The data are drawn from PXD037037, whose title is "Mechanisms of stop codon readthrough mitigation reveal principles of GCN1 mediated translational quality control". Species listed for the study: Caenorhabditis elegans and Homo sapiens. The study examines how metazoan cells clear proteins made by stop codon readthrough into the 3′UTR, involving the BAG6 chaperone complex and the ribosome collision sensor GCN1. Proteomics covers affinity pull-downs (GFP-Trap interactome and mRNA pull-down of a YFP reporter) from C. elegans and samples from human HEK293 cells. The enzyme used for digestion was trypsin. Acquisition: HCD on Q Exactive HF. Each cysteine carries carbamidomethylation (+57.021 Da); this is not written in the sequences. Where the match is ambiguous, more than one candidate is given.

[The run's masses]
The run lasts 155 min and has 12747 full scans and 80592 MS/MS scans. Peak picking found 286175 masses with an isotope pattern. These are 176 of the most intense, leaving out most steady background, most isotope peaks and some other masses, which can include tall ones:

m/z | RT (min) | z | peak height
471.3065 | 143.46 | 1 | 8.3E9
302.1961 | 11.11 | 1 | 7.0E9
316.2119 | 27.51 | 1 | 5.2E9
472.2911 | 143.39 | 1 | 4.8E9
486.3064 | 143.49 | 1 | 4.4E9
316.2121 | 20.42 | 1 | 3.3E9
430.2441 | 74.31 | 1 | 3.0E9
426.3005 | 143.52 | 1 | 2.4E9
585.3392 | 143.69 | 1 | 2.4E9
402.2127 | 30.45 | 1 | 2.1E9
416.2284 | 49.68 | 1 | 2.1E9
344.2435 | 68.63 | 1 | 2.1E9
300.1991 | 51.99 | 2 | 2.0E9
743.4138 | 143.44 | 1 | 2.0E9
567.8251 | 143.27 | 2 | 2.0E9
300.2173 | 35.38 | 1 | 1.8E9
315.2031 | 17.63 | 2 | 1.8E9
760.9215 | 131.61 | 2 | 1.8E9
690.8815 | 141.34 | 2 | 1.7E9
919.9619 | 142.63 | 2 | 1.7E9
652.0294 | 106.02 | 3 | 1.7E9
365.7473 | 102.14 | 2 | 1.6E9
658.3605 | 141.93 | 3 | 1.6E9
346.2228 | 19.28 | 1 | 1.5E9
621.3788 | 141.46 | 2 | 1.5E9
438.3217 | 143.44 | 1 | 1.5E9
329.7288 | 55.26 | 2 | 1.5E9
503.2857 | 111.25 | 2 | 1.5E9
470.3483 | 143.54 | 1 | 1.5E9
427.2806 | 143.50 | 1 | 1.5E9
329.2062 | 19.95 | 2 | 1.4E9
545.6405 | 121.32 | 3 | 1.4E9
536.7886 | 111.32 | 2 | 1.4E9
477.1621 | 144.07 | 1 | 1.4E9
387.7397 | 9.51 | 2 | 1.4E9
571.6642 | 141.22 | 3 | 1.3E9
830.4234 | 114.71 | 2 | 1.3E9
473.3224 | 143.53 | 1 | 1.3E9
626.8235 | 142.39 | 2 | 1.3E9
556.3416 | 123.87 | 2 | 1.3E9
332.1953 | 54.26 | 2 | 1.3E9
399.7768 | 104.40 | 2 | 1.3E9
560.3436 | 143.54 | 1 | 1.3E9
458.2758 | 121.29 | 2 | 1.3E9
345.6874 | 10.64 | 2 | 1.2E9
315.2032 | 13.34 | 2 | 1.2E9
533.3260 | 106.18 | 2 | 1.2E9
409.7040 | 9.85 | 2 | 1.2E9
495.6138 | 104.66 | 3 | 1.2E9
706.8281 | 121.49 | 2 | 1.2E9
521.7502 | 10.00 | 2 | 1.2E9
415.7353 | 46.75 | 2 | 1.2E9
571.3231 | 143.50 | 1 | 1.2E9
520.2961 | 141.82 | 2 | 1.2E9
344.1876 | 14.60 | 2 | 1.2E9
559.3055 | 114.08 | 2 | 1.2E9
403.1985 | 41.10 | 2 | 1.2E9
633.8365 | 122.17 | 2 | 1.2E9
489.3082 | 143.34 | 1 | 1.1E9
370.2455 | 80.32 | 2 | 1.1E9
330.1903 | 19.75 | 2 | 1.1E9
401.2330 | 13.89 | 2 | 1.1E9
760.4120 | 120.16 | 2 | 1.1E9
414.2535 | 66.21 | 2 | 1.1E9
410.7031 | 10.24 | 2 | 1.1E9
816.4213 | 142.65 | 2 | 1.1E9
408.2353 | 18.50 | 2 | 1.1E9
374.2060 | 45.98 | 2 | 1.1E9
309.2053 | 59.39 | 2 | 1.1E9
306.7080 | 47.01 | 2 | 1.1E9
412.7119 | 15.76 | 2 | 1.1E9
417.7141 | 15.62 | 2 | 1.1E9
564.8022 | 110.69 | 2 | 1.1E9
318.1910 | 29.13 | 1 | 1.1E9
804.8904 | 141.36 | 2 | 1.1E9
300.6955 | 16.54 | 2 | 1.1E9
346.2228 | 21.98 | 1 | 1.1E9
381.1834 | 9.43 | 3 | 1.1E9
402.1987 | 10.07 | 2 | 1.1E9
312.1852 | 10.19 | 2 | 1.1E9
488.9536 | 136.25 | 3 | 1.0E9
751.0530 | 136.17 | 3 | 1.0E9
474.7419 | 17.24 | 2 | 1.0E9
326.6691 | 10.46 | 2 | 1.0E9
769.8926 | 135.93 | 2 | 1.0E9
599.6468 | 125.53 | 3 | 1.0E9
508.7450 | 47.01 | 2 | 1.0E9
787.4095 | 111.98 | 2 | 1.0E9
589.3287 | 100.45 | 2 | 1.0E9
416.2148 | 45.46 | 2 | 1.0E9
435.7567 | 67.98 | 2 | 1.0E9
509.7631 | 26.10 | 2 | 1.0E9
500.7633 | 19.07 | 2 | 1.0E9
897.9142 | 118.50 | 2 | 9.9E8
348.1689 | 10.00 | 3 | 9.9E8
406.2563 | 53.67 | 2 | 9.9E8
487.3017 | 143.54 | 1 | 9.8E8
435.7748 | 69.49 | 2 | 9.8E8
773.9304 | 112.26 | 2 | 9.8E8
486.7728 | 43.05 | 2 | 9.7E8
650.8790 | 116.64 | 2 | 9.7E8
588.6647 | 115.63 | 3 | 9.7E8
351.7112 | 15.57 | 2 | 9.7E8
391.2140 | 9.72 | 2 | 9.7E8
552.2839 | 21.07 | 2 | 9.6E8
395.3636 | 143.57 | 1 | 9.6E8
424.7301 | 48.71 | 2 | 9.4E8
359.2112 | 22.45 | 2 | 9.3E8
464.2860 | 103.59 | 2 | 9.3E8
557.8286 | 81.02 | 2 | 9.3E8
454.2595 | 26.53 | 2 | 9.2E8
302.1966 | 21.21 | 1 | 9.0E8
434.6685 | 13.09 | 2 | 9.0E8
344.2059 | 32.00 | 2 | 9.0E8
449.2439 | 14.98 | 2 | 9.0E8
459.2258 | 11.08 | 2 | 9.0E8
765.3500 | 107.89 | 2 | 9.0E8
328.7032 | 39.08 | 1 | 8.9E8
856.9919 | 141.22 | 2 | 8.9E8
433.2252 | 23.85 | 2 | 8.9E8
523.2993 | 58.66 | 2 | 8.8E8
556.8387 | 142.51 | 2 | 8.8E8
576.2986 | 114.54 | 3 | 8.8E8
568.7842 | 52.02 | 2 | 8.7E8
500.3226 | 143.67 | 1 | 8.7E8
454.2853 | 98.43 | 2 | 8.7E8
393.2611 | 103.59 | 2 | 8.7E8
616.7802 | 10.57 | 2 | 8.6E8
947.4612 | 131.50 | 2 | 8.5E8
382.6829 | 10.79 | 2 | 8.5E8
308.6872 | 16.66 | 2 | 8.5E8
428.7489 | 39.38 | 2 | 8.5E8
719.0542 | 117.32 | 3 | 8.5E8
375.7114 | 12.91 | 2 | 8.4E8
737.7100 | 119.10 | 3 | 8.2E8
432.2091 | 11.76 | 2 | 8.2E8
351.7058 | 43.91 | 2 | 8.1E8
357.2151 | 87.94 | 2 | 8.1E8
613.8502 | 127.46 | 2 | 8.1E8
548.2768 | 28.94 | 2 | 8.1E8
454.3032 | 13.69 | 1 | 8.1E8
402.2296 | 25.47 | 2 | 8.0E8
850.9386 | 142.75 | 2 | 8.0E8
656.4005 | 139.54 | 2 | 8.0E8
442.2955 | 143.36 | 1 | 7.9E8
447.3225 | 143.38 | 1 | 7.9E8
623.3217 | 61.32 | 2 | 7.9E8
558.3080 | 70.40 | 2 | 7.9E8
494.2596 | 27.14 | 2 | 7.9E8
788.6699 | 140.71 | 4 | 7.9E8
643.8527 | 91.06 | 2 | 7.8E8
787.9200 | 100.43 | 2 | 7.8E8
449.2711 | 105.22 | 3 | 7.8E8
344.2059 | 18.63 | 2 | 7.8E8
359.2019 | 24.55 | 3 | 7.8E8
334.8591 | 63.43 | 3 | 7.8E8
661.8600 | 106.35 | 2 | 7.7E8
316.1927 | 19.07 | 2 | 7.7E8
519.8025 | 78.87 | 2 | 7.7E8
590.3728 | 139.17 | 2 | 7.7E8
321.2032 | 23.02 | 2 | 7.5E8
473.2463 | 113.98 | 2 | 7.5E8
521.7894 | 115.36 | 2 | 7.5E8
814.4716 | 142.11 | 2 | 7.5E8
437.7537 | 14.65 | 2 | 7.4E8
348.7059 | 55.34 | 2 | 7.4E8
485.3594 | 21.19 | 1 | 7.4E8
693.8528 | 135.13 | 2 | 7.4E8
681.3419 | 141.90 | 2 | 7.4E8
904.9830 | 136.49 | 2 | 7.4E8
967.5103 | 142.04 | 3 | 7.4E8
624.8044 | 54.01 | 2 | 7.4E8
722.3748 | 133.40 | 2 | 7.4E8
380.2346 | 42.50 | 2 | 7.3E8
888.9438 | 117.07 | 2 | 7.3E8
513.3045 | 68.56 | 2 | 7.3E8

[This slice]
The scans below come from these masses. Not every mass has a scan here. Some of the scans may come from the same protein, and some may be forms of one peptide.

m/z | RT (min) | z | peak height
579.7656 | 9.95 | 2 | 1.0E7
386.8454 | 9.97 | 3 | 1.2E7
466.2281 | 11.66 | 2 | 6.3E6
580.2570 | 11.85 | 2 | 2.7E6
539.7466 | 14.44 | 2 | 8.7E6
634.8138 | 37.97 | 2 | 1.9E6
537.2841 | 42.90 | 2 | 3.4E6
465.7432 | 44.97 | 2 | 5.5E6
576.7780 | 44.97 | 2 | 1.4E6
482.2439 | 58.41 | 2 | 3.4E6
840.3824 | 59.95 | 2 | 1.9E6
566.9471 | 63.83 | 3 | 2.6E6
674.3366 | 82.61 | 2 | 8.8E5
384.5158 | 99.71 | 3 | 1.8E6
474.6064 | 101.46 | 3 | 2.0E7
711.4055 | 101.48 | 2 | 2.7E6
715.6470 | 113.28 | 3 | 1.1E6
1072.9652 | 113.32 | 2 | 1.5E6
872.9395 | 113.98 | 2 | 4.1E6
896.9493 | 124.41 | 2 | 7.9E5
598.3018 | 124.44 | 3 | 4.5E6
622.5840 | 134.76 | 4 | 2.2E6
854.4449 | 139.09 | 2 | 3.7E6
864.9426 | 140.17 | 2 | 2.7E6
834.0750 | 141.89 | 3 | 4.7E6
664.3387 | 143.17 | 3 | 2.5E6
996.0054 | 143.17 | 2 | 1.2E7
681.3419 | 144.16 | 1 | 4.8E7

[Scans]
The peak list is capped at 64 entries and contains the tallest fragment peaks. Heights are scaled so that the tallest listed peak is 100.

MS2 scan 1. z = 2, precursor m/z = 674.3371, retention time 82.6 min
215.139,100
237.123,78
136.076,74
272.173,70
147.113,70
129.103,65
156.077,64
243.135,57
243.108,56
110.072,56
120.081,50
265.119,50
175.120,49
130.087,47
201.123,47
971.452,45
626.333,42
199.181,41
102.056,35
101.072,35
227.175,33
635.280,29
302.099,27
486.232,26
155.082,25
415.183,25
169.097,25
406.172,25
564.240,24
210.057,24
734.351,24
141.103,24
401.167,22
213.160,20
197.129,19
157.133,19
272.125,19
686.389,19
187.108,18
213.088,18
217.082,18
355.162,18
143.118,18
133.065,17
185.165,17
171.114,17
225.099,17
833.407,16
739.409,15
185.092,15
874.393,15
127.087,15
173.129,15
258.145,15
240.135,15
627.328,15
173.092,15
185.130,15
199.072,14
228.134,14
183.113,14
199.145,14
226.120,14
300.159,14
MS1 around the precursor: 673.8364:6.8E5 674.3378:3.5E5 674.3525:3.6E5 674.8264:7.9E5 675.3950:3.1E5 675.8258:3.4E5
Best match: ESIYDLPPQER isolated at M+1 [65%]
Source protein: Calponin-homology (CH) domain-containing protein (fln-2, D0VWL6), if the peptide is right
Ions assigned: 101.07 -> Q immonium | 102.06 -> a1 | 136.08 -> Y immonium | 175.12 -> y1 | 199.07 -> b2-18 | 217.08 -> b2 | 626.33 -> y5 | 739.41 -> y6

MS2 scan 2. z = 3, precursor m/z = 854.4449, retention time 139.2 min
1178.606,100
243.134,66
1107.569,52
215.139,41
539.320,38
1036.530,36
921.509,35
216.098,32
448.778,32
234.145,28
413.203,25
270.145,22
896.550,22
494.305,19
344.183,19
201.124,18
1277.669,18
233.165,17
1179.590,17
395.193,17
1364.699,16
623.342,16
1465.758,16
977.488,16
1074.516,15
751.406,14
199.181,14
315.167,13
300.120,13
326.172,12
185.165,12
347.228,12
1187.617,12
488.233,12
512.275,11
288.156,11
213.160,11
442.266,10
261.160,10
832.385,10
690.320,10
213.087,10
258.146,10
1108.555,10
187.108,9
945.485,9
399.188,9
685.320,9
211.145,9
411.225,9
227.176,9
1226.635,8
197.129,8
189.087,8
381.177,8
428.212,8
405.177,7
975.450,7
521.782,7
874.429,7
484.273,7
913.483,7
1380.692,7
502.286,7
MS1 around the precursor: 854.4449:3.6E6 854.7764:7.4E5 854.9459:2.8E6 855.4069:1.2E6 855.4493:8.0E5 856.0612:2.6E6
Best match: FLPPPGHFGPMGVPSPYGSVPPPTK isolated at M+1 [70%]
Source protein: Calponin-homology (CH) domain-containing protein (fln-2, D0VWL6), if the peptide is right
Ions assigned: 233.17 -> a2 | 261.16 -> b2 | 442.27 -> y4 | 521.78 -> y10^2+ | 539.32 -> y5 | 1108.56 -> b22^2+ | 1226.64 -> y12

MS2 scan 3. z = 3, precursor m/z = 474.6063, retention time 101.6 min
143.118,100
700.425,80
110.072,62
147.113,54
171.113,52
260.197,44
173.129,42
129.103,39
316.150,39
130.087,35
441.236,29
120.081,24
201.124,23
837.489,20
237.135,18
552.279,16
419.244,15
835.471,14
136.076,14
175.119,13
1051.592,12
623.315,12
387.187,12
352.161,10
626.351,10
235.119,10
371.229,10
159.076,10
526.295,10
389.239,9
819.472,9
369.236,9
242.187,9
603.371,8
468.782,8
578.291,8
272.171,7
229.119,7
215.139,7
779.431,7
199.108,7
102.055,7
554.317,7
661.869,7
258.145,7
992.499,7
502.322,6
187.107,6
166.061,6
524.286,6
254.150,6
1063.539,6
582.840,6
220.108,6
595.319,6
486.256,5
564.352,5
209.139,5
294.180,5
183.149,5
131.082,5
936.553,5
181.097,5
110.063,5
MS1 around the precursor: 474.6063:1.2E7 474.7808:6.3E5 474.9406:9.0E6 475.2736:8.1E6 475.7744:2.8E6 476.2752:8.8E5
Best match: VASLDVHPTIELK [99%]
Source protein: BIG2 domain-containing protein (npp-12, P91495)
Ions assigned: 102.06 -> E immonium | 110.07 -> H immonium | 129.10 -> y1-18 | 130.09 -> y1-17 | 131.08 -> internal AS-28 | 143.12 -> a2 | 147.11 -> y1 | 159.08 -> internal AS | 171.11 -> b2 | 173.13 -> internal SL-28 | 181.10 -> internal PT-18 | 199.11 -> internal PT | 201.12 -> internal SL | 209.14 -> internal VH-28 | 215.14 -> internal TI | 229.12 -> internal LD | 235.12 -> internal HP | 237.14 -> internal VH | 242.19 -> y2-18 | 258.15 -> b3 | 260.20 -> y2 | 316.15 -> internal SLD | 352.16 -> internal DVH | 371.23 -> b4 | 387.19 -> internal ASLD | 389.24 -> y3 | 419.24 -> y7^2+ | 441.24 -> internal PTIE | 468.78 -> y8^2+ | 486.26 -> b5 | 502.32 -> y4 | 526.30 -> y9^2+ | 554.32 -> internal PTIEL | 582.84 -> y10^2+ | 603.37 -> y5 | 626.35 -> y11^2+ | 661.87 -> y12^2+ | 700.43 -> y6 | 819.47 -> y7-18 | 837.49 -> y7 | 936.55 -> y8 | 1051.59 -> y9

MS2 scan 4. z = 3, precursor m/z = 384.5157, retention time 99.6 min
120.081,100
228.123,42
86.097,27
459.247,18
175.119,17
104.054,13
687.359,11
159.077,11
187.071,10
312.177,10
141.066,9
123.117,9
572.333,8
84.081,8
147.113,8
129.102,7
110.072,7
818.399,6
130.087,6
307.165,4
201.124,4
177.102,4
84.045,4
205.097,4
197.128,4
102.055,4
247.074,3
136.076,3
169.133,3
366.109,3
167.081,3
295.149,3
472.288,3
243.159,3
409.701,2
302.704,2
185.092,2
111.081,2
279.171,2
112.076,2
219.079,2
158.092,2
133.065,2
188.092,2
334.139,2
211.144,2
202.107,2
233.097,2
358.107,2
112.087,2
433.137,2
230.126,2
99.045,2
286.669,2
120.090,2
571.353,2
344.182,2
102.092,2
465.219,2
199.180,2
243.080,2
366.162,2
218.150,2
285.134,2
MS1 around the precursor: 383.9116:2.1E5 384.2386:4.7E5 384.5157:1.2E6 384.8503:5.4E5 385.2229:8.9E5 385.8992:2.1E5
Best match: AMKQLDMEW [85%]
Source protein: 5'-AMP-activated protein kinase catalytic subunit alpha-2 (aak-2, Q95ZQ4)
Ions assigned: 84.05 -> E-18 immonium | 84.08 -> K-17 immonium | 86.10 -> L/I immonium | 102.06 -> E immonium | 104.05 -> M immonium | 205.10 -> y1 | 230.13 -> b4^2+ | 286.67 -> b5^2+ | 334.14 -> y2 | 344.18 -> b6^2+ | 409.70 -> b7^2+ | 459.25 -> b4 | 465.22 -> b8-18^2+ | 572.33 -> b5 | 687.36 -> b6 | 818.40 -> b7

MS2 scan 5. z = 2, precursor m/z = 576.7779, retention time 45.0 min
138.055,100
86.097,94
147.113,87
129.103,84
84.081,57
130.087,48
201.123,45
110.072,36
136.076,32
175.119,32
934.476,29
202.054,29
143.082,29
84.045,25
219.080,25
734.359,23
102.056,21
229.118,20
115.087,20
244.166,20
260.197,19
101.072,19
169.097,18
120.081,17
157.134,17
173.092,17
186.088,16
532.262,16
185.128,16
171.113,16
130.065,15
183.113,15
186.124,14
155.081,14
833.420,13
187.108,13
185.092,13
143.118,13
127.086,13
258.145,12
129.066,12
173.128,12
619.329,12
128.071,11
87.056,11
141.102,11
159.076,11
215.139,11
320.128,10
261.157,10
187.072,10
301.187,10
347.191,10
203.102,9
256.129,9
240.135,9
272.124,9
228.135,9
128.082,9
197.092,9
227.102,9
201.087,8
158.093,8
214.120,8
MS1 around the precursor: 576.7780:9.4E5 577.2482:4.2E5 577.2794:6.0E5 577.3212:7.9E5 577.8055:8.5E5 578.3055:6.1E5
Best match: AM(ox)TVDTEELK [99%]
Source protein: CHCH domain-containing protein (CELE_ZK616.3, V6CJI3)
Ions assigned: 84.05 -> E-18 immonium | 84.08 -> K-17 immonium | 86.10 -> L/I immonium | 102.06 -> E immonium | 129.10 -> y1-18 | 130.09 -> y1-17 | 147.11 -> y1 | 155.08 -> b2-64 | 219.08 -> b2 | 256.13 -> b3-64 | 260.20 -> y2 | 320.13 -> b3 | 619.33 -> y5 | 734.36 -> y6 | 833.42 -> y7 | 934.48 -> y8

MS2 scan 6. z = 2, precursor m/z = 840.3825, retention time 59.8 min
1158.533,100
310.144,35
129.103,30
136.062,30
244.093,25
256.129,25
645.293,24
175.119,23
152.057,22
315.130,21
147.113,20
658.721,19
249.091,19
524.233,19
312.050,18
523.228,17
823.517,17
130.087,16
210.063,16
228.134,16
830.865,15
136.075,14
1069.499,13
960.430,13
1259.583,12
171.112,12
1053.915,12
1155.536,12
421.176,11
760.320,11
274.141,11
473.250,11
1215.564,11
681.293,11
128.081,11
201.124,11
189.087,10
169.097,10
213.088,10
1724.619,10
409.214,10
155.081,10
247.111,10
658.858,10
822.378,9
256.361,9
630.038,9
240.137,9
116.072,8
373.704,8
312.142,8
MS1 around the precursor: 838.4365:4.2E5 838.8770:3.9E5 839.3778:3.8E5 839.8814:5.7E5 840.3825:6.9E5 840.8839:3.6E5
Best match: SSVM(ox)TPTSLDGDNSPR [99%]
Source protein: Female germline-specific tumor suppressor gld-1 (gld-1, Q17339)
Ions assigned: 175.12 -> y1 | 256.13 -> b3-18 | 274.14 -> b3 | 421.18 -> b4 | 473.25 -> y4 | 645.29 -> y6 | 760.32 -> y7 | 960.43 -> y9 | 1158.53 -> y11 | 1259.58 -> y12

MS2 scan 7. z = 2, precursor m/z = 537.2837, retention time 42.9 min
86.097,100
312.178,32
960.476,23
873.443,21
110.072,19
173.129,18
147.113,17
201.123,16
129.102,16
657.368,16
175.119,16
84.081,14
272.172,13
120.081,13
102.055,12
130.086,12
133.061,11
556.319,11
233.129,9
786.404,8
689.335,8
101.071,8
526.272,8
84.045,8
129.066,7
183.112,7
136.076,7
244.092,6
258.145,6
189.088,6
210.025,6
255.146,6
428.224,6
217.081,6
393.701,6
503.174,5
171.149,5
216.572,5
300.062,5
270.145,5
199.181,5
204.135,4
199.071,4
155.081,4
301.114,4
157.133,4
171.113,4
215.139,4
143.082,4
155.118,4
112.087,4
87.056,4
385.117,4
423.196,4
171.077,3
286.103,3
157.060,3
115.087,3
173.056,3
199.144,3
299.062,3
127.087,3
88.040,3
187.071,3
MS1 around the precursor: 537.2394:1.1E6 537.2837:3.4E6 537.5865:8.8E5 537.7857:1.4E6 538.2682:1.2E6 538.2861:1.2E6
Best match: ISSETGNLPR [99%]
Source protein: Tubulin--tyrosine ligase-like protein 12 (ttll-12, Q09512)
Ions assigned: 84.05 -> E-18 immonium | 86.10 -> L/I immonium | 87.06 -> N immonium | 102.06 -> E immonium | 112.09 -> R-17 immonium | 173.13 -> a2 | 175.12 -> y1 | 183.11 -> b2-18 | 189.09 -> internal SE-28 | 199.07 -> internal SE-18 | 201.12 -> b2 | 217.08 -> internal SE | 255.15 -> y2-17 | 270.15 -> b3-18 | 272.17 -> y2 | 428.22 -> y8-18^2+ | 556.32 -> y5 | 657.37 -> y6 | 786.40 -> y7 | 873.44 -> y8 | 960.48 -> y9

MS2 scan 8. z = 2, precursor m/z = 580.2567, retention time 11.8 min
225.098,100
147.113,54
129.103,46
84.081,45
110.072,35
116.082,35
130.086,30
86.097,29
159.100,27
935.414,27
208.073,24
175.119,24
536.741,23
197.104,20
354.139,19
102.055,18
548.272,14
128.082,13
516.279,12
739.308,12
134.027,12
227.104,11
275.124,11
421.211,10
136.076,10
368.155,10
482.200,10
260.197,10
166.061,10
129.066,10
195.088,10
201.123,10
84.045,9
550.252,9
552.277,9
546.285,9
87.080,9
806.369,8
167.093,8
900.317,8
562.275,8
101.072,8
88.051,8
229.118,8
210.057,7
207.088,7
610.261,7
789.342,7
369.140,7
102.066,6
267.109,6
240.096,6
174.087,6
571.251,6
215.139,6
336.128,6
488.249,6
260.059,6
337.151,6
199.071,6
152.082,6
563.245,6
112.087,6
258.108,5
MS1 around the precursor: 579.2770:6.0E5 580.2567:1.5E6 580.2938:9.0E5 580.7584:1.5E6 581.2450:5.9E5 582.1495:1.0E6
Best match: SHEQQ(deam)ECIK [35%]
Source protein: Cuticle collagen 39 (col-39, Q09455), if the peptide is right
Ions assigned: 84.05 -> E-18 immonium | 84.08 -> K-17 immonium | 86.10 -> L/I immonium | 101.07 -> Q immonium | 102.06 -> E immonium | 110.07 -> H immonium | 129.10 -> y1-18 | 130.09 -> y1-17 | 147.11 -> y1 | 197.10 -> a2 | 207.09 -> b2-18 | 225.10 -> b2 | 240.10 -> internal EQ-18 | 258.11 -> internal EQ | 260.20 -> y2 | 267.11 -> internal HE | 336.13 -> b3-18 | 354.14 -> b3 | 482.20 -> b4 | 536.74 -> y8^2+ | 571.25 -> prec-18^2+ | 789.34 -> y6-17 | 806.37 -> y6 | 900.32 -> b7 | 935.41 -> y7

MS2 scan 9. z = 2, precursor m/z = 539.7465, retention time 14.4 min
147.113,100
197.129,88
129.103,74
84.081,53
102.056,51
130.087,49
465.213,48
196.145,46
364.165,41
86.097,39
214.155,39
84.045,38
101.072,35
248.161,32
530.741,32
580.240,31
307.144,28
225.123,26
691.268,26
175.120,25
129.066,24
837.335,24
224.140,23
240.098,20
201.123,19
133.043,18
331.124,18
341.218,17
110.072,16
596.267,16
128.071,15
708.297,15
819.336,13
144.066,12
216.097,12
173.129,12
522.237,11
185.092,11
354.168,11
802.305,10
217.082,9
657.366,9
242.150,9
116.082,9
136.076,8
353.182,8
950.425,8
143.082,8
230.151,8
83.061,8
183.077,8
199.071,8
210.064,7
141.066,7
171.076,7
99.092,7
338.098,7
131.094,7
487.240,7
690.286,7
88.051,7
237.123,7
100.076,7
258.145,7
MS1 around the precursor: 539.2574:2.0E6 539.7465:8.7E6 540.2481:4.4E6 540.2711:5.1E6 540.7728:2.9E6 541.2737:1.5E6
Best match: QLEQDTGCK [99%]
Source protein: Female germline-specific tumor suppressor gld-1 (gld-1, Q17339)
Ions assigned: 84.05 -> E-18 immonium | 84.08 -> K-17 immonium | 86.10 -> L/I immonium | 101.07 -> a1 | 102.06 -> E immonium | 129.10 -> y1-18 | 130.09 -> y1-17 | 133.04 -> C(cam) immonium | 147.11 -> y1 | 199.07 -> internal DT-18 | 214.16 -> a2 | 217.08 -> internal DT | 224.14 -> b2-18 | 225.12 -> b2-17 | 242.15 -> b2 | 307.14 -> y2 | 353.18 -> b3-18 | 354.17 -> b3-17 | 364.17 -> y3 | 465.21 -> y4 | 530.74 -> prec-18^2+ | 580.24 -> y5 | 596.27 -> b5-18 | 690.29 -> y6-18 | 691.27 -> y6-17 | 708.30 -> y6 | 819.34 -> y7-18 | 837.34 -> y7 | 950.43 -> y8

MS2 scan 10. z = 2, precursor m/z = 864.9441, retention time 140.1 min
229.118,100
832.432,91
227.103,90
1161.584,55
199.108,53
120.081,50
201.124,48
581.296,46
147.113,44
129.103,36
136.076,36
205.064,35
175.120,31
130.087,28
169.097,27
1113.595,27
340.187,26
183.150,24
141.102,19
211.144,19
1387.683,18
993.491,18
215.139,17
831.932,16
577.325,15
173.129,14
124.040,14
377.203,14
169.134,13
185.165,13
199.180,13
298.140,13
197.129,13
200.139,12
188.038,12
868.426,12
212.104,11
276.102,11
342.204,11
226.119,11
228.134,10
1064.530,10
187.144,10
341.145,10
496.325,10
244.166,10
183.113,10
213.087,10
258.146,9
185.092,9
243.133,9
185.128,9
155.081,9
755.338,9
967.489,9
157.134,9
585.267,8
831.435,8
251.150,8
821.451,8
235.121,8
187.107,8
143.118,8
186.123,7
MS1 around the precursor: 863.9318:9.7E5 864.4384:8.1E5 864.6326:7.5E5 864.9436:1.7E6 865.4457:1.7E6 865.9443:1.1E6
Best match: VELPEPAGDMISITEK [99%]
Source protein: Female germline-specific tumor suppressor gld-1 (gld-1, Q17339)
Ions assigned: 129.10 -> y1-18 | 130.09 -> y1-17 | 147.11 -> y1 | 201.12 -> a2 | 226.12 -> internal PAG | 229.12 -> b2 | 258.15 -> y2-18 | 298.14 -> internal EPA | 340.19 -> internal ELP | 341.15 -> internal PAGD | 342.20 -> b3 | 377.20 -> y3 | 577.33 -> y5 | 581.30 -> y11^2+ | 585.27 -> internal PAGDMI | 821.45 -> y7 | 993.49 -> y9 | 1064.53 -> y10 | 1161.58 -> y11 | 1387.68 -> y13

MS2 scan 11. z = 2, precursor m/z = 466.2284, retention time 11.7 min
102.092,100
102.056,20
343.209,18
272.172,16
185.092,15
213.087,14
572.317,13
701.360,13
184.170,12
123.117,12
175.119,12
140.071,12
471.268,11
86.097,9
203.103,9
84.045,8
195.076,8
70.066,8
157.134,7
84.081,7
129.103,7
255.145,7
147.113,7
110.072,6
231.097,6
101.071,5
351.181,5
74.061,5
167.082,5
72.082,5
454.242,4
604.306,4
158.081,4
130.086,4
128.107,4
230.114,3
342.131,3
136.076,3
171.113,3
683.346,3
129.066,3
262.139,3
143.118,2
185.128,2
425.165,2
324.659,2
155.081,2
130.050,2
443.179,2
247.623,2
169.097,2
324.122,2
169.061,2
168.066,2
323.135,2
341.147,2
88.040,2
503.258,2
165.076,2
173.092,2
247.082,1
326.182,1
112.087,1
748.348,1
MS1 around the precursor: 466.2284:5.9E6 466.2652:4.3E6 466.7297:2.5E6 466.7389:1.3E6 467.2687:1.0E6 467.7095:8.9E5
Best match: ETPTEQAR [98%]
Source protein: Chondroitin sulfate synthase mig-22 (mig-22, P45895)
Ions assigned: 70.07 -> P immonium | 74.06 -> T immonium | 84.05 -> E-18 immonium | 101.07 -> Q immonium | 102.06 -> a1 | 112.09 -> R-17 immonium | 175.12 -> y1 | 203.10 -> a2 | 213.09 -> b2-18 | 231.10 -> b2 | 351.18 -> y6^2+ | 503.26 -> y4 | 604.31 -> y5 | 683.35 -> y6-18 | 701.36 -> y6

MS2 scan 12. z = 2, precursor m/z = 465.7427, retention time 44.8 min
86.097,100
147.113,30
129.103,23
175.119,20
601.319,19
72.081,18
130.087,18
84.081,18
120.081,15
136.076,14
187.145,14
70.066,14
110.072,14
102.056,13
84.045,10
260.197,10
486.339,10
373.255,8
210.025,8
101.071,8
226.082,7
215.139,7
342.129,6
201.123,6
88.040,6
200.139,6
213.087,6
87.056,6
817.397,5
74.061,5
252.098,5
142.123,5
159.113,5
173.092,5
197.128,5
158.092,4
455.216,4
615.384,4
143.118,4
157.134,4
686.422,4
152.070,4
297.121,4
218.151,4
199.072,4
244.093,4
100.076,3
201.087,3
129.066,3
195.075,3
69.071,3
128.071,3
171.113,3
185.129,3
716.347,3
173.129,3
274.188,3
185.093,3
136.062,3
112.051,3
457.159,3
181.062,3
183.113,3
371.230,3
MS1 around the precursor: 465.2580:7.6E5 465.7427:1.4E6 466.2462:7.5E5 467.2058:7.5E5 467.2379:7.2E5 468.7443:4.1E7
Best match: ITDPDELK [98%]
Source protein: Pre-mRNA-splicing factor Syf1/CRNKL1-like C-terminal HAT-repeats domain-containing protein (syf-3, A9D4S6)
Ions assigned: 70.07 -> P immonium | 74.06 -> T immonium | 84.05 -> E-18 immonium | 84.08 -> K-17 immonium | 86.10 -> L/I immonium | 88.04 -> D immonium | 102.06 -> E immonium | 129.10 -> y1-18 | 130.09 -> y1-17 | 147.11 -> y1 | 185.09 -> internal DP-28 | 187.15 -> a2 | 197.13 -> b2-18 | 213.09 -> internal DP | 215.14 -> b2 | 260.20 -> y2 | 342.13 -> internal PDE | 371.23 -> y3-18 | 455.22 -> internal PDEL | 457.16 -> internal DPDE | 601.32 -> y5 | 716.35 -> y6 | 817.40 -> y7

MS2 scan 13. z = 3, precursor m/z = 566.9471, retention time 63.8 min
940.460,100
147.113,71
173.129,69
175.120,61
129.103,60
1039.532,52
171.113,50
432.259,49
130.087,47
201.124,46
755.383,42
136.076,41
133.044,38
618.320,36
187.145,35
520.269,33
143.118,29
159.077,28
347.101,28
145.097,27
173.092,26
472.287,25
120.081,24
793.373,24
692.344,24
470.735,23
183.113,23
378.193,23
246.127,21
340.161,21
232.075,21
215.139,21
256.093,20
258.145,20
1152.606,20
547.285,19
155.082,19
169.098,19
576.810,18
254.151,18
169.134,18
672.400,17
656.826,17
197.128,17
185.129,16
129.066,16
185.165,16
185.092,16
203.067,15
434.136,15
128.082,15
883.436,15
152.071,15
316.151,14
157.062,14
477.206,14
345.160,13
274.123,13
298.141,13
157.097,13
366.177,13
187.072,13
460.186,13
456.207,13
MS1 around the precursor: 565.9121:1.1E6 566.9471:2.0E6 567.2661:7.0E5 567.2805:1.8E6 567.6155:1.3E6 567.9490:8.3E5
Best match: ISDACLVGQHADASVR [99%]
Source protein: BIG2 domain-containing protein (npp-12, P91495)
Ions assigned: 129.10 -> internal VG-28 | 133.04 -> C(cam) immonium | 157.10 -> internal VG | 159.08 -> internal AS | 173.13 -> a2 | 175.12 -> y1 | 183.11 -> b2-18 | 187.07 -> internal DA | 201.12 -> b2 | 203.07 -> internal SD | 232.08 -> internal AC | 246.13 -> internal CL-28 | 258.15 -> internal ASV | 274.12 -> internal CL | 298.14 -> b3-18 | 316.15 -> b3 | 345.16 -> internal ACL | 347.10 -> internal DAC | 378.19 -> y7^2+ | 432.26 -> y4 | 434.14 -> internal SDAC | 460.19 -> internal DACL | 470.74 -> y9^2+ | 520.27 -> y10^2+ | 547.29 -> y5 | 576.81 -> y11^2+ | 618.32 -> y6 | 656.83 -> y12^2+ | 692.34 -> y13^2+ | 755.38 -> y7 | 793.37 -> y15^2+ | 883.44 -> y8 | 940.46 -> y9 | 1039.53 -> y10 | 1152.61 -> y11

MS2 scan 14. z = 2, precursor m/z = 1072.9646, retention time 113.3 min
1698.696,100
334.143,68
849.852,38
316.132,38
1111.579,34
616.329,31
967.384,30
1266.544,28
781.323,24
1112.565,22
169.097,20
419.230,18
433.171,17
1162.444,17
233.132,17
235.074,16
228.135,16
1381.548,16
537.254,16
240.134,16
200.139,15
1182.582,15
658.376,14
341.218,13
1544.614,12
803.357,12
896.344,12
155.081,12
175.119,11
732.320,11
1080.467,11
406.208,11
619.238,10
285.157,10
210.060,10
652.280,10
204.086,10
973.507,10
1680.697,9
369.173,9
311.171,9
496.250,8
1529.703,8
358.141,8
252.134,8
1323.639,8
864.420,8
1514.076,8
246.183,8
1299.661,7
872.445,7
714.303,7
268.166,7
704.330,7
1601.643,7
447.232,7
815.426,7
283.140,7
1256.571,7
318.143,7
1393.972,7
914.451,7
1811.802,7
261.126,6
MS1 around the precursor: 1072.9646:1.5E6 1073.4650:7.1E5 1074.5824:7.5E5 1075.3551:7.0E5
Best match: VSM(ox)IPGYDGEIADEDMCVK [99%]
Source protein: Propionyl-CoA carboxylase alpha chain, mitochondrial (pcca-1, Q19842)
Ions assigned: 155.08 -> internal PG | 169.10 -> b2-18 | 233.13 -> internal M(ox)I-28 | 235.07 -> internal SM(ox) | 246.18 -> y2 | 261.13 -> internal M(ox)I | 268.17 -> internal IPG | 316.13 -> b3-18 | 318.14 -> internal PGY | 334.14 -> b3 | 406.21 -> y3 | 419.23 -> a4 | 433.17 -> internal PGYD | 447.23 -> b4 | 537.25 -> y4 | 619.24 -> internal PGYDGE | 652.28 -> y5 | 781.32 -> y6 | 849.85 -> y15^2+ | 896.34 -> y7 | 967.38 -> y8 | 1080.47 -> y9 | 1266.54 -> y11 | 1381.55 -> y12 | 1544.61 -> y13 | 1601.64 -> y14 | 1680.70 -> y15-18 | 1698.70 -> y15 | 1811.80 -> y16

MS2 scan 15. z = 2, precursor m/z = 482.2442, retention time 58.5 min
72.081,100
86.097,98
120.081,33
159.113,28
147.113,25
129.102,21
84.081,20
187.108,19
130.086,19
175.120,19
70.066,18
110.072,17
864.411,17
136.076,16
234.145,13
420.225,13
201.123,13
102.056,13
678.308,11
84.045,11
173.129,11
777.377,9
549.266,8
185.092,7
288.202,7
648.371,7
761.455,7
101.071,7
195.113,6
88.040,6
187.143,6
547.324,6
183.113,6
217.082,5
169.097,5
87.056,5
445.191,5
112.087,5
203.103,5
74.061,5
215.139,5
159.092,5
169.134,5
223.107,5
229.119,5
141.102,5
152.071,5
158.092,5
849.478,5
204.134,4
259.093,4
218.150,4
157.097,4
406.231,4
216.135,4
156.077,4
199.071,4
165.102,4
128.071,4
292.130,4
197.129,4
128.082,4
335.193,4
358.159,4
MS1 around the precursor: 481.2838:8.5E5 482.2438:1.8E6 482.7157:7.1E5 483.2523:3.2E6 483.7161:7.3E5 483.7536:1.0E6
Best match: VSVEEWSK [99%]
Source protein: Glutathione S-transferase 4 (gst-4, Q21355)
Ions assigned: 72.08 -> V immonium | 84.05 -> E-18 immonium | 84.08 -> K-17 immonium | 102.06 -> E immonium | 129.10 -> y1-18 | 130.09 -> y1-17 | 147.11 -> y1 | 159.09 -> W immonium | 159.11 -> a2 | 169.10 -> b2-18 | 187.11 -> b2 | 216.14 -> y2-18 | 234.15 -> y2 | 358.16 -> internal VEE | 420.23 -> y3 | 445.19 -> internal SVEE | 549.27 -> y4 | 678.31 -> y5 | 777.38 -> y6 | 864.41 -> y7

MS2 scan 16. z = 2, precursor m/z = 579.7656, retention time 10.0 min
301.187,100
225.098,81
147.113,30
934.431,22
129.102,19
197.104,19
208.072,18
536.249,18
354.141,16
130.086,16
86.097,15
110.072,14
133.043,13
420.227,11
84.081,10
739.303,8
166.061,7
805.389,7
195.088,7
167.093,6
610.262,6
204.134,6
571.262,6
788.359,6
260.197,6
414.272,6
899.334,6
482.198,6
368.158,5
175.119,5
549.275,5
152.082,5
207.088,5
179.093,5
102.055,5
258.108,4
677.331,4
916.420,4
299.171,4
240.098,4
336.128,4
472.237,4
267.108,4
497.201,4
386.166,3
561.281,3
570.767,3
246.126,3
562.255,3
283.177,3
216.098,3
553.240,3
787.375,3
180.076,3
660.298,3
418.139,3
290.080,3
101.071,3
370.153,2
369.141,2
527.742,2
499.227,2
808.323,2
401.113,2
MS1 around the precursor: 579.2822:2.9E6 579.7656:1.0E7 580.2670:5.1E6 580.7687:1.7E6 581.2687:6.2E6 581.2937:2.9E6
Best match: SHEQQECIK [99%]
Source protein: Cuticle collagen 39 (col-39, Q09455)
Ions assigned: 84.08 -> K-17 immonium | 86.10 -> L/I immonium | 101.07 -> Q immonium | 102.06 -> E immonium | 110.07 -> H immonium | 129.10 -> y1-18 | 130.09 -> y1-17 | 133.04 -> C(cam) immonium | 147.11 -> y1 | 197.10 -> a2 | 207.09 -> b2-18 | 225.10 -> b2 | 240.10 -> internal EQ-18 | 258.11 -> internal EQ | 260.20 -> y2 | 267.11 -> internal HE | 290.08 -> internal EC | 336.13 -> b3-18 | 354.14 -> b3 | 368.16 -> internal EQQ-18 | 370.15 -> b6^2+ | 386.17 -> internal EQQ | 418.14 -> internal QEC | 420.23 -> y3 | 482.20 -> b4 | 527.74 -> y8-17^2+ | 536.25 -> y8^2+ | 549.28 -> y4 | 570.77 -> prec-18^2+ | 610.26 -> b5 | 660.30 -> y5-17 | 677.33 -> y5 | 739.30 -> b6 | 787.38 -> y6-18 | 788.36 -> y6-17 | 805.39 -> y6 | 899.33 -> b7 | 916.42 -> y7-18 | 934.43 -> y7

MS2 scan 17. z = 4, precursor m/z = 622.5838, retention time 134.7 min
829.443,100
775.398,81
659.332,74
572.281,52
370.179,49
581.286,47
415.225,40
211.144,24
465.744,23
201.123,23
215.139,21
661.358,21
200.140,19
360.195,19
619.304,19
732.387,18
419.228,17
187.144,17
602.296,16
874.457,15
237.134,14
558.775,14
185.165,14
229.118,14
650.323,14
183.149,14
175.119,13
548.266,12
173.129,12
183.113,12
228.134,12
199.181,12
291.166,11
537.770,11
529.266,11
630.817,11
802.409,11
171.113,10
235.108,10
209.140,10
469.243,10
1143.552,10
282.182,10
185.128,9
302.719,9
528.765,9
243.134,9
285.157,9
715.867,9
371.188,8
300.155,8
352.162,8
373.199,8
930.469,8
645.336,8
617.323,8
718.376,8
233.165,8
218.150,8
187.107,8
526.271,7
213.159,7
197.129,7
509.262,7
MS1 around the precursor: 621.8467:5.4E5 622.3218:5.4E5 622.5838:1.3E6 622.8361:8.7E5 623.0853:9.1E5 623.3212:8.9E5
Best match: HVDLHSLQSGSVGINLPALENSAK isolated at M+1 [99%]
Source protein: Transmembrane protein 115 (CELE_F11A10.6, Q9U3K1)
Ions assigned: 171.11 -> internal GI | 183.15 -> internal LP-28 | 185.13 -> internal AL | 187.11 -> internal SV | 200.14 -> y2-18 | 201.12 -> y2-17 | 209.14 -> a2 | 211.14 -> internal LP | 215.14 -> internal LE-28 | 218.15 -> y2 | 228.13 -> internal IN | 229.12 -> internal DL | 237.13 -> b2 | 243.13 -> internal LE | 282.18 -> internal LPA | 285.16 -> internal GIN | 352.16 -> b3 | 415.23 -> y8^2+ | 419.23 -> y4 | 465.74 -> b8^2+ | 509.26 -> b9^2+ | 528.77 -> b10-18^2+ | 529.27 -> b10-17^2+ | 537.77 -> b10^2+ | 548.27 -> y5 | 572.28 -> b11-18^2+ | 581.29 -> b11^2+ | 602.30 -> b5 | 630.82 -> b12^2+ | 650.32 -> b13-18^2+ | 659.33 -> b13^2+ | 661.36 -> y6 | 715.87 -> b14^2+ | 732.39 -> y7 | 802.41 -> b7 | 829.44 -> y8 | 930.47 -> b8 | 1143.55 -> b11-18

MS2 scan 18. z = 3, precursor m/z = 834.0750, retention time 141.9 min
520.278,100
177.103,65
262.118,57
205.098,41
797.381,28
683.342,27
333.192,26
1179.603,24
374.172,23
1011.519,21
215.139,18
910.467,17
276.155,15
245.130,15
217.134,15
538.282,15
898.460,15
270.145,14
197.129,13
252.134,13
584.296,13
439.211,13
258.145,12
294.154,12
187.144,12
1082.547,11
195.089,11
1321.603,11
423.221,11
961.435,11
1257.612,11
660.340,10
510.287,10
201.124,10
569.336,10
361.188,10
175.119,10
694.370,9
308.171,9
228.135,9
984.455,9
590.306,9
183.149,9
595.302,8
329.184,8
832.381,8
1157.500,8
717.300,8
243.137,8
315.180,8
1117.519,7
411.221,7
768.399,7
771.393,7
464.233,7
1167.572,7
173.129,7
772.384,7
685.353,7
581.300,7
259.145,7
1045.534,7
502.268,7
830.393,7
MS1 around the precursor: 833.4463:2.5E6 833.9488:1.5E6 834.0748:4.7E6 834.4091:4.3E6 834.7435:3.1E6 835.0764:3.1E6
Best match: GFGVMLGHVFM(ox)EPATINYPFEK [99%]
Source protein: Probable NADH dehydrogenase [ubiquinone] iron-sulfur protein 8, mitochondrial (ndus-8, Q22619)
Ions assigned: 177.10 -> a2 | 187.14 -> internal TI-28 | 195.09 -> internal GH | 197.13 -> internal TI-18 | 205.10 -> b2 | 215.14 -> internal TI | 228.14 -> internal IN | 245.13 -> internal ML | 252.13 -> internal PAT-18 | 258.15 -> y2-18 | 262.12 -> b3 | 270.15 -> internal PAT | 276.16 -> y2 | 294.15 -> internal GHV | 308.17 -> internal LGH | 329.18 -> internal TIN | 333.19 -> a4 | 361.19 -> b4 | 374.17 -> internal PFE | 423.22 -> y3 | 439.21 -> internal MLGH | 502.27 -> y4-18 | 520.28 -> y4 | 581.30 -> y10-18^2+ | 590.31 -> y10^2+ | 660.34 -> internal PATINY | 683.34 -> y5 | 797.38 -> y6 | 898.46 -> b9 | 910.47 -> y7 | 1011.52 -> y8 | 1045.53 -> b10 | 1082.55 -> y9 | 1179.60 -> y10 | 1257.61 -> b12-64 | 1321.60 -> b12

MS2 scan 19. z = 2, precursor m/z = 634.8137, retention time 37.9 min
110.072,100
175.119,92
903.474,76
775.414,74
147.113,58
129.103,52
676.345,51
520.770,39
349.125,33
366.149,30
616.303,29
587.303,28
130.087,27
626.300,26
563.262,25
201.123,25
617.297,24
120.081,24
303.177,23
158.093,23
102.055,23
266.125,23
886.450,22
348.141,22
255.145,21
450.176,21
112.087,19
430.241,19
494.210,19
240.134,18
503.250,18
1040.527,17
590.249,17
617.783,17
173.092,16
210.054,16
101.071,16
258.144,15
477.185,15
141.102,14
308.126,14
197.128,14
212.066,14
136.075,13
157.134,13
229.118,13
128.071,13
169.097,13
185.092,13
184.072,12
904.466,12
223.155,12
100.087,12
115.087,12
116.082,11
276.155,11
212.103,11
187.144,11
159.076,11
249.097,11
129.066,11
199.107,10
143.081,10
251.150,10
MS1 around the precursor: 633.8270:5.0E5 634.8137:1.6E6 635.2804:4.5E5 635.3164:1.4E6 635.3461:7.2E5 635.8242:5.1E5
Best match: NNHQVLIN(deam)CR [95%]
Source protein: Probable small nuclear ribonucleoprotein Sm D2 (snr-4, Q18786)
Ions assigned: 101.07 -> Q immonium | 110.07 -> H immonium | 112.09 -> R-17 immonium | 158.09 -> y1-17 | 175.12 -> y1 | 201.12 -> internal IN(deam)-28 | 212.07 -> b2-17 | 229.12 -> internal IN(deam) | 266.13 -> internal HQ | 348.14 -> b3-18 | 349.13 -> b3-17 | 366.15 -> b3 | 450.18 -> y3 | 477.19 -> b4-17 | 494.21 -> b4 | 520.77 -> y8^2+ | 563.26 -> y4 | 626.30 -> prec-17^2+ | 676.35 -> y5 | 775.41 -> y6 | 886.45 -> y7-17 | 903.47 -> y7 | 1040.53 -> y8

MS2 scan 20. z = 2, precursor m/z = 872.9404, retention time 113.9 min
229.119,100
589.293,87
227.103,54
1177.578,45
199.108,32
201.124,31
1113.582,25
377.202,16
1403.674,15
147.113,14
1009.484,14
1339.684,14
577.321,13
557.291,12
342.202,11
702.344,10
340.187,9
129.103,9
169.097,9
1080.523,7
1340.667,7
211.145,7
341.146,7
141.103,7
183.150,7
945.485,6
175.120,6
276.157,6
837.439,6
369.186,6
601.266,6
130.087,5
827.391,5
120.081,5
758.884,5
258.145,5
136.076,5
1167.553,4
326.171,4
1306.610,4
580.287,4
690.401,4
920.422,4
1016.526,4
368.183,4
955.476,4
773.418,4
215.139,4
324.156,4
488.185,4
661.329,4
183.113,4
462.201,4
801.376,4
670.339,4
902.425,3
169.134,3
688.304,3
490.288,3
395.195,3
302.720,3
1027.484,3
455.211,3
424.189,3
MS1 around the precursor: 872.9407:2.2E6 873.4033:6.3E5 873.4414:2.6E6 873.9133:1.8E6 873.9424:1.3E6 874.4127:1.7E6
Compared with scan 10, the neutral mass is about 15.99 Da heavier. The peaks in common include that scan's b2, b3, y1, y3 and y5. Moved by the same mass, divided by the ion's charge: scan 10's y7 to 837.44, y9 to 1009.48, y10 to 1080.52, y11 to 1177.58, y11^2+ to 589.29.
Best match: VELPEPAGDM(ox)ISITEK [99%]
Source protein: Female germline-specific tumor suppressor gld-1 (gld-1, Q17339)
Ions assigned: 129.10 -> y1-18 | 130.09 -> y1-17 | 141.10 -> internal PA-28 | 147.11 -> y1 | 169.10 -> internal PA | 183.15 -> internal LP-28 | 199.11 -> internal PE-28 | 201.12 -> a2 | 211.15 -> internal LP | 215.14 -> internal IT | 227.10 -> internal PE | 229.12 -> b2 | 258.15 -> y2-18 | 276.16 -> y2 | 324.16 -> internal PEP | 340.19 -> internal ELP | 341.15 -> internal PAGD | 342.20 -> b3 | 377.20 -> y3 | 395.20 -> internal PEPA | 488.19 -> internal PAGDM(ox) | 490.29 -> y4 | 557.29 -> y11-64^2+ | 577.32 -> y5 | 580.29 -> y11-18^2+ | 589.29 -> y11^2+ | 601.27 -> internal PAGDM(ox)I | 670.34 -> y13-64^2+ | 690.40 -> y6 | 702.34 -> y13^2+ | 758.88 -> y14^2+ | 837.44 -> y7 | 945.49 -> y9-64 | 1009.48 -> y9 | 1016.53 -> y10-64 | 1080.52 -> y10 | 1113.58 -> y11-64 | 1177.58 -> y11 | 1306.61 -> y12 | 1339.68 -> y13-64 | 1403.67 -> y13

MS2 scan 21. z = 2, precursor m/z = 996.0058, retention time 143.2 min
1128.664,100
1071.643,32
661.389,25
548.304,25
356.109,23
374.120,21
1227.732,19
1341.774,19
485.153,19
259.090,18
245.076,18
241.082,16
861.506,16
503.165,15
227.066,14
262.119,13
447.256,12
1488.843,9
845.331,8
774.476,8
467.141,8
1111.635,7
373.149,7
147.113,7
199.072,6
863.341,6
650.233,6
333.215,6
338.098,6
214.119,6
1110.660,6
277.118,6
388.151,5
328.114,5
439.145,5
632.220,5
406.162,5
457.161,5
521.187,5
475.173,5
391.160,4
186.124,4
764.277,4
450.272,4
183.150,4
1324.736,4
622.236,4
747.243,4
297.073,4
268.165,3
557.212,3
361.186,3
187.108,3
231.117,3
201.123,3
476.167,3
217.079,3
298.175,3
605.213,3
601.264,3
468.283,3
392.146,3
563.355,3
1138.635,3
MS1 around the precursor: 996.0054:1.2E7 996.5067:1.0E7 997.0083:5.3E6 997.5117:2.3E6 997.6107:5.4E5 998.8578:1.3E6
Best match: EDEEFNVGPLSILTNSVK [99%]
Source protein: Probable small nuclear ribonucleoprotein Sm D2 (snr-4, Q18786)
Ions assigned: 147.11 -> y1 | 186.12 -> internal NV-28 | 187.11 -> internal SV | 201.12 -> internal LS | 214.12 -> internal NV | 227.07 -> b2-18 | 241.08 -> internal EE-18 | 245.08 -> b2 | 259.09 -> internal EE | 262.12 -> internal FN | 268.17 -> internal GPL | 277.12 -> internal EF | 298.18 -> internal PLS | 333.22 -> y3 | 356.11 -> b3-18 | 361.19 -> internal FNV | 373.15 -> internal EFN-18 | 374.12 -> b3 | 388.15 -> internal EEF-18 | 391.16 -> internal EFN | 406.16 -> internal EEF | 447.26 -> y4 | 485.15 -> b4-18 | 503.17 -> b4 | 521.19 -> internal DEEF | 548.30 -> y5 | 622.24 -> a5 | 632.22 -> b5-18 | 650.23 -> b5 | 661.39 -> y6 | 747.24 -> b6-17 | 764.28 -> b6 | 774.48 -> y7 | 845.33 -> b7-18 | 861.51 -> y8 | 863.34 -> b7 | 1071.64 -> y10 | 1110.66 -> y11-18 | 1111.64 -> y11-17 | 1128.66 -> y11 | 1227.73 -> y12 | 1341.77 -> y13 | 1488.84 -> y14

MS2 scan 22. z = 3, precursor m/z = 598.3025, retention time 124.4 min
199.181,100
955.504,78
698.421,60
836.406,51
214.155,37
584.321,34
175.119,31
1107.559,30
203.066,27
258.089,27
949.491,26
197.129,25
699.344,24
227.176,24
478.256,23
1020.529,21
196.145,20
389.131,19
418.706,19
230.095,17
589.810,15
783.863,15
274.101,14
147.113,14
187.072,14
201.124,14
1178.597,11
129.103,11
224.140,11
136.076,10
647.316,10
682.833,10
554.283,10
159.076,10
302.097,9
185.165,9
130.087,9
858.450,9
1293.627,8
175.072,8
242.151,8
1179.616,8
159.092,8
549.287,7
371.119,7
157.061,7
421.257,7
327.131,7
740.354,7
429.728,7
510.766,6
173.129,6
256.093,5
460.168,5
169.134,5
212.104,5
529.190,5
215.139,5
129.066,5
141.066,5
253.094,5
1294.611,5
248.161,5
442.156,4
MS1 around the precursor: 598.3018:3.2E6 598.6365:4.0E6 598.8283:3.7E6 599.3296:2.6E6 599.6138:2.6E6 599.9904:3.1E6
Best match: LLSDADASALHDYFVR [99%]
Source protein: Chondroitin sulfate synthase mig-22 (mig-22, P45895)
Ions assigned: 136.08 -> Y immonium | 141.07 -> internal AS-18 | 159.08 -> internal AS | 173.13 -> internal LS-28 | 175.07 -> internal SD-28 | 175.12 -> y1 | 187.07 -> internal DA | 199.18 -> a2 | 201.12 -> internal LS | 203.07 -> internal SD | 227.18 -> b2 | 253.09 -> internal HD | 256.09 -> internal SDA-18 | 274.10 -> internal SDA | 302.10 -> internal DAD | 389.13 -> internal SDAD | 418.71 -> y6^2+ | 421.26 -> y3 | 510.77 -> y8^2+ | 554.28 -> y9^2+ | 584.32 -> y4 | 647.32 -> y11^2+ | 682.83 -> y12^2+ | 699.34 -> y5 | 740.35 -> y13^2+ | 783.86 -> y14^2+ | 836.41 -> y6 | 949.49 -> y7 | 1020.53 -> y8 | 1107.56 -> y9 | 1178.60 -> y10 | 1293.63 -> y11

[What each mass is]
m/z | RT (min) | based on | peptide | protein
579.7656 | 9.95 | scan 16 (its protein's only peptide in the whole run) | SHEQQECIK | col-39 (rests on one peptide)
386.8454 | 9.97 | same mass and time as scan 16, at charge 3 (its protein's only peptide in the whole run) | SHEQQECIK | col-39 (rests on one peptide)
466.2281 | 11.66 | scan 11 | ETPTEQAR | mig-22
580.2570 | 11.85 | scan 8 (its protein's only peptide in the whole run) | SHEQQ(deam)ECIK (only a guess) | col-39, if the peptide is right (rests on one peptide)
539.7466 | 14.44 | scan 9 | QLEQDTGCK | gld-1
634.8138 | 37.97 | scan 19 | NNHQVLIN(deam)CR | snr-4
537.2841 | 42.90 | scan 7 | ISSETGNLPR | ttll-12
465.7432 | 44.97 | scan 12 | ITDPDELK | syf-3
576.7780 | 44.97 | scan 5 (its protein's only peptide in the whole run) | AM(ox)TVDTEELK | CHCH domain-containing protein (V6CJI3) (rests on one peptide)
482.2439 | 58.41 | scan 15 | VSVEEWSK | gst-4
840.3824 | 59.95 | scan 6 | SSVM(ox)TPTSLDGDNSPR | gld-1
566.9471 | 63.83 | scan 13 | ISDACLVGQHADASVR | npp-12
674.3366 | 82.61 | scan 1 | ESIYDLPPQER isolated at M+1 (uncertain) | fln-2, if the peptide is right
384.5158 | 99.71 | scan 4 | AMKQLDMEW | aak-2
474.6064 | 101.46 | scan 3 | VASLDVHPTIELK | npp-12
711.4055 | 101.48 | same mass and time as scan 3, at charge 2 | VASLDVHPTIELK | npp-12
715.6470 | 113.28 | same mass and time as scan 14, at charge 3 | VSM(ox)IPGYDGEIADEDMCVK | pcca-1
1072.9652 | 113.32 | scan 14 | VSM(ox)IPGYDGEIADEDMCVK | pcca-1
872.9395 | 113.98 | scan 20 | VELPEPAGDM(ox)ISITEK | gld-1
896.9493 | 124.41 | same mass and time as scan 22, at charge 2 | LLSDADASALHDYFVR | mig-22
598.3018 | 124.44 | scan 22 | LLSDADASALHDYFVR | mig-22
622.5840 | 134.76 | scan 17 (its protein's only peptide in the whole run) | HVDLHSLQSGSVGINLPALENSAK isolated at M+1 | Transmembrane protein 115 (Q9U3K1) (rests on one peptide)
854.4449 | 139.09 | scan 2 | FLPPPGHFGPMGVPSPYGSVPPPTK isolated at M+1 (uncertain) | fln-2, if the peptide is right
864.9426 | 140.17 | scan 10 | VELPEPAGDMISITEK | gld-1
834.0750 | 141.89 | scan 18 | GFGVMLGHVFM(ox)EPATINYPFEK | ndus-8
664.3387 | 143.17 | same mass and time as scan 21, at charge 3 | EDEEFNVGPLSILTNSVK | snr-4
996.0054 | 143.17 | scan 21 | EDEEFNVGPLSILTNSVK | snr-4
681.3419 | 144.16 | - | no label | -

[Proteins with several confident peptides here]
- Scans 3 and 13: 2 peptides of BIG2 domain-containing protein (npp-12, P91495). These scans cover residues 887-902 and 1286-1298 of its 1847 residues.
- Scans 6, 9, 10 and 20: 3 peptides of Female germline-specific tumor suppressor gld-1 (gld-1, Q17339). These scans cover residues 26-41, 193-208 and 235-243 of its 463 residues.
- Scans 11 and 22: 2 peptides of Chondroitin sulfate synthase mig-22 (mig-22, P45895). These scans cover residues 316-331 and 674-681 of its 804 residues.
- Scans 19 and 21: 2 peptides of Probable small nuclear ribonucleoprotein Sm D2 (snr-4, Q18786). These scans cover residues 20-47 of its 118 residues.